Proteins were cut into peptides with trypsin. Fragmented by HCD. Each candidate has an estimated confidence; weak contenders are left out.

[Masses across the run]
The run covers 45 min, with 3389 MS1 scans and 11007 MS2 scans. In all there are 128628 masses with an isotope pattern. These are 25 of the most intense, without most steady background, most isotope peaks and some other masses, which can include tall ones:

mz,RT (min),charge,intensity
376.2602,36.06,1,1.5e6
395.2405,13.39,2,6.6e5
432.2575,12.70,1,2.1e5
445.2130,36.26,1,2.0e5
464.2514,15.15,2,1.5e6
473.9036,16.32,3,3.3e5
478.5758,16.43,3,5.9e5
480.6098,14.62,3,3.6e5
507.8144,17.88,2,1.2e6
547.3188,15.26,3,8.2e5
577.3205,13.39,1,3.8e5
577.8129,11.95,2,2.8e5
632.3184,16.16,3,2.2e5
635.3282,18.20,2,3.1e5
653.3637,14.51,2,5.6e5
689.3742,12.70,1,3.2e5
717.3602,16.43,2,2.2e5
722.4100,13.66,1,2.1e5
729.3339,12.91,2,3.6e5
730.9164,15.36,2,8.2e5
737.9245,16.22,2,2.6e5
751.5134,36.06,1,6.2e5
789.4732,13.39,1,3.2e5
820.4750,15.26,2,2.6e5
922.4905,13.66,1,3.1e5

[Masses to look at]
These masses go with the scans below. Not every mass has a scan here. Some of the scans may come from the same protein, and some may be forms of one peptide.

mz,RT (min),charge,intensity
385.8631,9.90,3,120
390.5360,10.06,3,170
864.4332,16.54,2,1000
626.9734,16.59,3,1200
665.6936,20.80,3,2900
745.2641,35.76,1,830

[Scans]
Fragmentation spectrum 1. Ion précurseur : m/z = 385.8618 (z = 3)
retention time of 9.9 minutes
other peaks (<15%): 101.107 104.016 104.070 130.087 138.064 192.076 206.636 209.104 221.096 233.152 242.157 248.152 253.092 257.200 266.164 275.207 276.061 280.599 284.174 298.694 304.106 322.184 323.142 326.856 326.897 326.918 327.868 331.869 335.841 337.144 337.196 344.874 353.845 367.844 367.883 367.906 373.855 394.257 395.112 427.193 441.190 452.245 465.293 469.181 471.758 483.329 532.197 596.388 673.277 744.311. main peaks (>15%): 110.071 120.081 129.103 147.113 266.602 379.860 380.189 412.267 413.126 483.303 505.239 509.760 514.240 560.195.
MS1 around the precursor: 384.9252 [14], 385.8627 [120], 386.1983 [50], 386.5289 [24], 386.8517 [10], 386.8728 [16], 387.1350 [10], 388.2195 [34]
First choice: HDC[Carbamidomethyl]FLAHKK (secure, 99%)
Fragment ions:
101.11: immonium K
110.07: immonium H
120.08: immonium F
129.10: y1-H2O+
130.09: y1-NH3+
147.11: y1+
206.64: y3++
209.10: internal AH
242.16: y4++
253.09: b2+
257.20: y2-H2O+
266.16: internal HK
275.21: y2+
280.60: b4++
298.69: y5++
337.14: b5++
337.20: internal AHK
379.86: p-H2O+++
380.19: p-NH3+++
394.26: y3-H2O+
395.11: b3-H2O+
412.27: y3+
413.13: b3+
441.19: b7++
452.25: y7++
465.29: y4-H2O+
483.30: y4+
505.24: b8++
509.76: y8++
532.20: a4+
560.20: b4+
596.39: y5+
673.28: b5+
744.31: b6+

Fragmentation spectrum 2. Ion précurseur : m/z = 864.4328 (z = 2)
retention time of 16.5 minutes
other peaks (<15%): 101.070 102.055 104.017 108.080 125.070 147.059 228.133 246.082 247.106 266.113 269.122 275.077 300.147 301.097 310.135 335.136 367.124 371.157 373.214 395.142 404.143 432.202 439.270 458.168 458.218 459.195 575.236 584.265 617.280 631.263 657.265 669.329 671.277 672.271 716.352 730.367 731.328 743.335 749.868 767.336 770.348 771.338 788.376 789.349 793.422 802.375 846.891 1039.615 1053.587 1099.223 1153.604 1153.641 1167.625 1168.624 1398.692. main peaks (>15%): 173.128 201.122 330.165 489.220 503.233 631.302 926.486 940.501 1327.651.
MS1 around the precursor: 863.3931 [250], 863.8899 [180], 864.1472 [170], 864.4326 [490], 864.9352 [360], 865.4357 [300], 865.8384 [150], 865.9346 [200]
First choice: no confident match

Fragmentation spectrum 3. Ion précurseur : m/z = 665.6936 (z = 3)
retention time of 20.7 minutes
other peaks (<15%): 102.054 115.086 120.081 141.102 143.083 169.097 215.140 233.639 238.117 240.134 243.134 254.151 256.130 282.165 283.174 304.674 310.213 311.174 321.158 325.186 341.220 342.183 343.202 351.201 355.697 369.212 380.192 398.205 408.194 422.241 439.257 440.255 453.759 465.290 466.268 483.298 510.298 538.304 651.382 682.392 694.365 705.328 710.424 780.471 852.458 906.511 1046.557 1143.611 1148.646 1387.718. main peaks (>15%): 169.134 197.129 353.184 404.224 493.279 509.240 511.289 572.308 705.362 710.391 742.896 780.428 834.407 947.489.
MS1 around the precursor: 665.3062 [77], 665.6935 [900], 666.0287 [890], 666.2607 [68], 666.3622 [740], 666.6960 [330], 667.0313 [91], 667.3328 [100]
First choice: AAPASIPPFPVLEPVTSC[Propionamide]K (favoured, 75%)
Fragment ions:
102.05: immonium E
115.09: a2+
120.08: immonium F
141.10: internal AP-CO
143.08: b2+
169.10: internal AP
169.13: internal PV-CO
197.13: internal PV
215.14: internal LE-CO
238.12: internal PAS-H2O
240.13: b3+
243.13: internal LE
256.13: internal PAS
310.21: internal PVL
311.17: b4+
321.16: y2+
342.18: internal PPF
353.18: y6++
369.21: internal PASI
380.19: b5-H2O+
398.21: b5+
408.19: y3+
439.26: internal PVLE
466.27: internal PASIP
483.30: a6+
493.28: b6-H2O+
509.24: y4+
511.29: b6+
538.30: internal PPFPV
572.31: y10++
694.37: y12++
705.36: y6+
742.90: y13++
834.41: y7+
852.46: b9+
947.49: y8+
1046.56: y9+
1143.61: y10+
1387.72: y12+

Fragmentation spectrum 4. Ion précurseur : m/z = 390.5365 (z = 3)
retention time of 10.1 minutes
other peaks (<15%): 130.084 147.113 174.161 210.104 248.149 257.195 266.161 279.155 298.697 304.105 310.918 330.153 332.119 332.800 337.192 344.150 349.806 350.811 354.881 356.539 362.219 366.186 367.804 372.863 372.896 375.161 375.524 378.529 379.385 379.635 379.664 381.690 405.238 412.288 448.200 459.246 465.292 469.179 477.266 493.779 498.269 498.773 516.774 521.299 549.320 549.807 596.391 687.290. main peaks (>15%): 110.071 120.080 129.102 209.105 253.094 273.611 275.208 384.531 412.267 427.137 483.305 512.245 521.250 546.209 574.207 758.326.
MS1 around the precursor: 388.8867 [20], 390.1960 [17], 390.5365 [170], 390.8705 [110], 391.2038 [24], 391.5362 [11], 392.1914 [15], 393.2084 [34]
Relative to scan 1, the neutral mass is about 14.02 Da heavier. Shared peaks include that scan's b2+, y1+, y2+, y3+, y4+, y5+ and y5++. Moved by the same mass, divided by the ion's charge: that scan's b4+ to 574.21, b5+ to 687.29, b5++ to 344.15, b6+ to 758.33, b7++ to 448.20.
First choice: HDC[Propionamide]FLAHKK (probable, 90%)
Fragment ions:
110.07: immonium H
120.08: immonium F
129.10: y1-H2O+
130.08: y1-NH3+
147.11: y1+
209.11: internal AH
253.09: b2+
257.20: y2-H2O+
266.16: internal HK
275.21: y2+
298.70: y5++
344.15: b5++
379.66: b6++
384.53: p-H2O+++
412.27: y3+
427.14: b3+
448.20: b7++
459.25: y7++
465.29: y4-H2O+
483.31: y4+
512.25: b8++
516.77: y8++
546.21: a4+
574.21: b4+
596.39: y5+
687.29: b5+
758.33: b6+

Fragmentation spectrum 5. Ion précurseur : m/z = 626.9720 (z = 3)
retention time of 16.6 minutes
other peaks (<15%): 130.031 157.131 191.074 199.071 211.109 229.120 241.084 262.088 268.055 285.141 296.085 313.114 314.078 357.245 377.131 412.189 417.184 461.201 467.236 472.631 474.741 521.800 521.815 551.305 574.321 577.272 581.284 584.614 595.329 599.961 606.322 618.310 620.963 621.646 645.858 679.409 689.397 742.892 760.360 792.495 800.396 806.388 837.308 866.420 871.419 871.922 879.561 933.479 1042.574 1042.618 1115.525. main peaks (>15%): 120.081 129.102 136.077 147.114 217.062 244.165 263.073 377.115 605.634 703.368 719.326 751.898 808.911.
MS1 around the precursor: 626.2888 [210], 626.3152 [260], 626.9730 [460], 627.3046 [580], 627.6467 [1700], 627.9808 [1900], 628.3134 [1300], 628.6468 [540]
First choice: M[Oxidation]DNPDTFYSLKYQIK (secure, 99%)
Fragment ions:
120.08: immonium F
129.10: y1-H2O+
136.08: immonium Y
147.11: y1+
199.07: b2-CH4SO+
263.07: b2+
313.11: b3-CH4SO+
377.12: b3+
461.20: internal PDTF
521.80: y8++
595.33: y9++
605.63: p-CH4SO+++
620.96: p-H2O+++
645.86: y10++
679.41: y5+
703.37: y11++
742.89: y12-H2O++
751.90: y12++
792.50: y6+
800.40: y13-NH3++
808.91: y13++
837.31: b7+
866.42: y14++
1042.57: y8+

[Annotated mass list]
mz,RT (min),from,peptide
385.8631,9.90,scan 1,HDC[Carbamidomethyl]FLAHKK
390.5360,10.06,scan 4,HDC[Propionamide]FLAHKK
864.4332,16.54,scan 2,unlabelled
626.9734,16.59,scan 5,M[Oxidation]DNPDTFYSLKYQIK
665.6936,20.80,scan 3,AAPASIPPFPVLEPVTSC[Propionamide]K (uncertain)
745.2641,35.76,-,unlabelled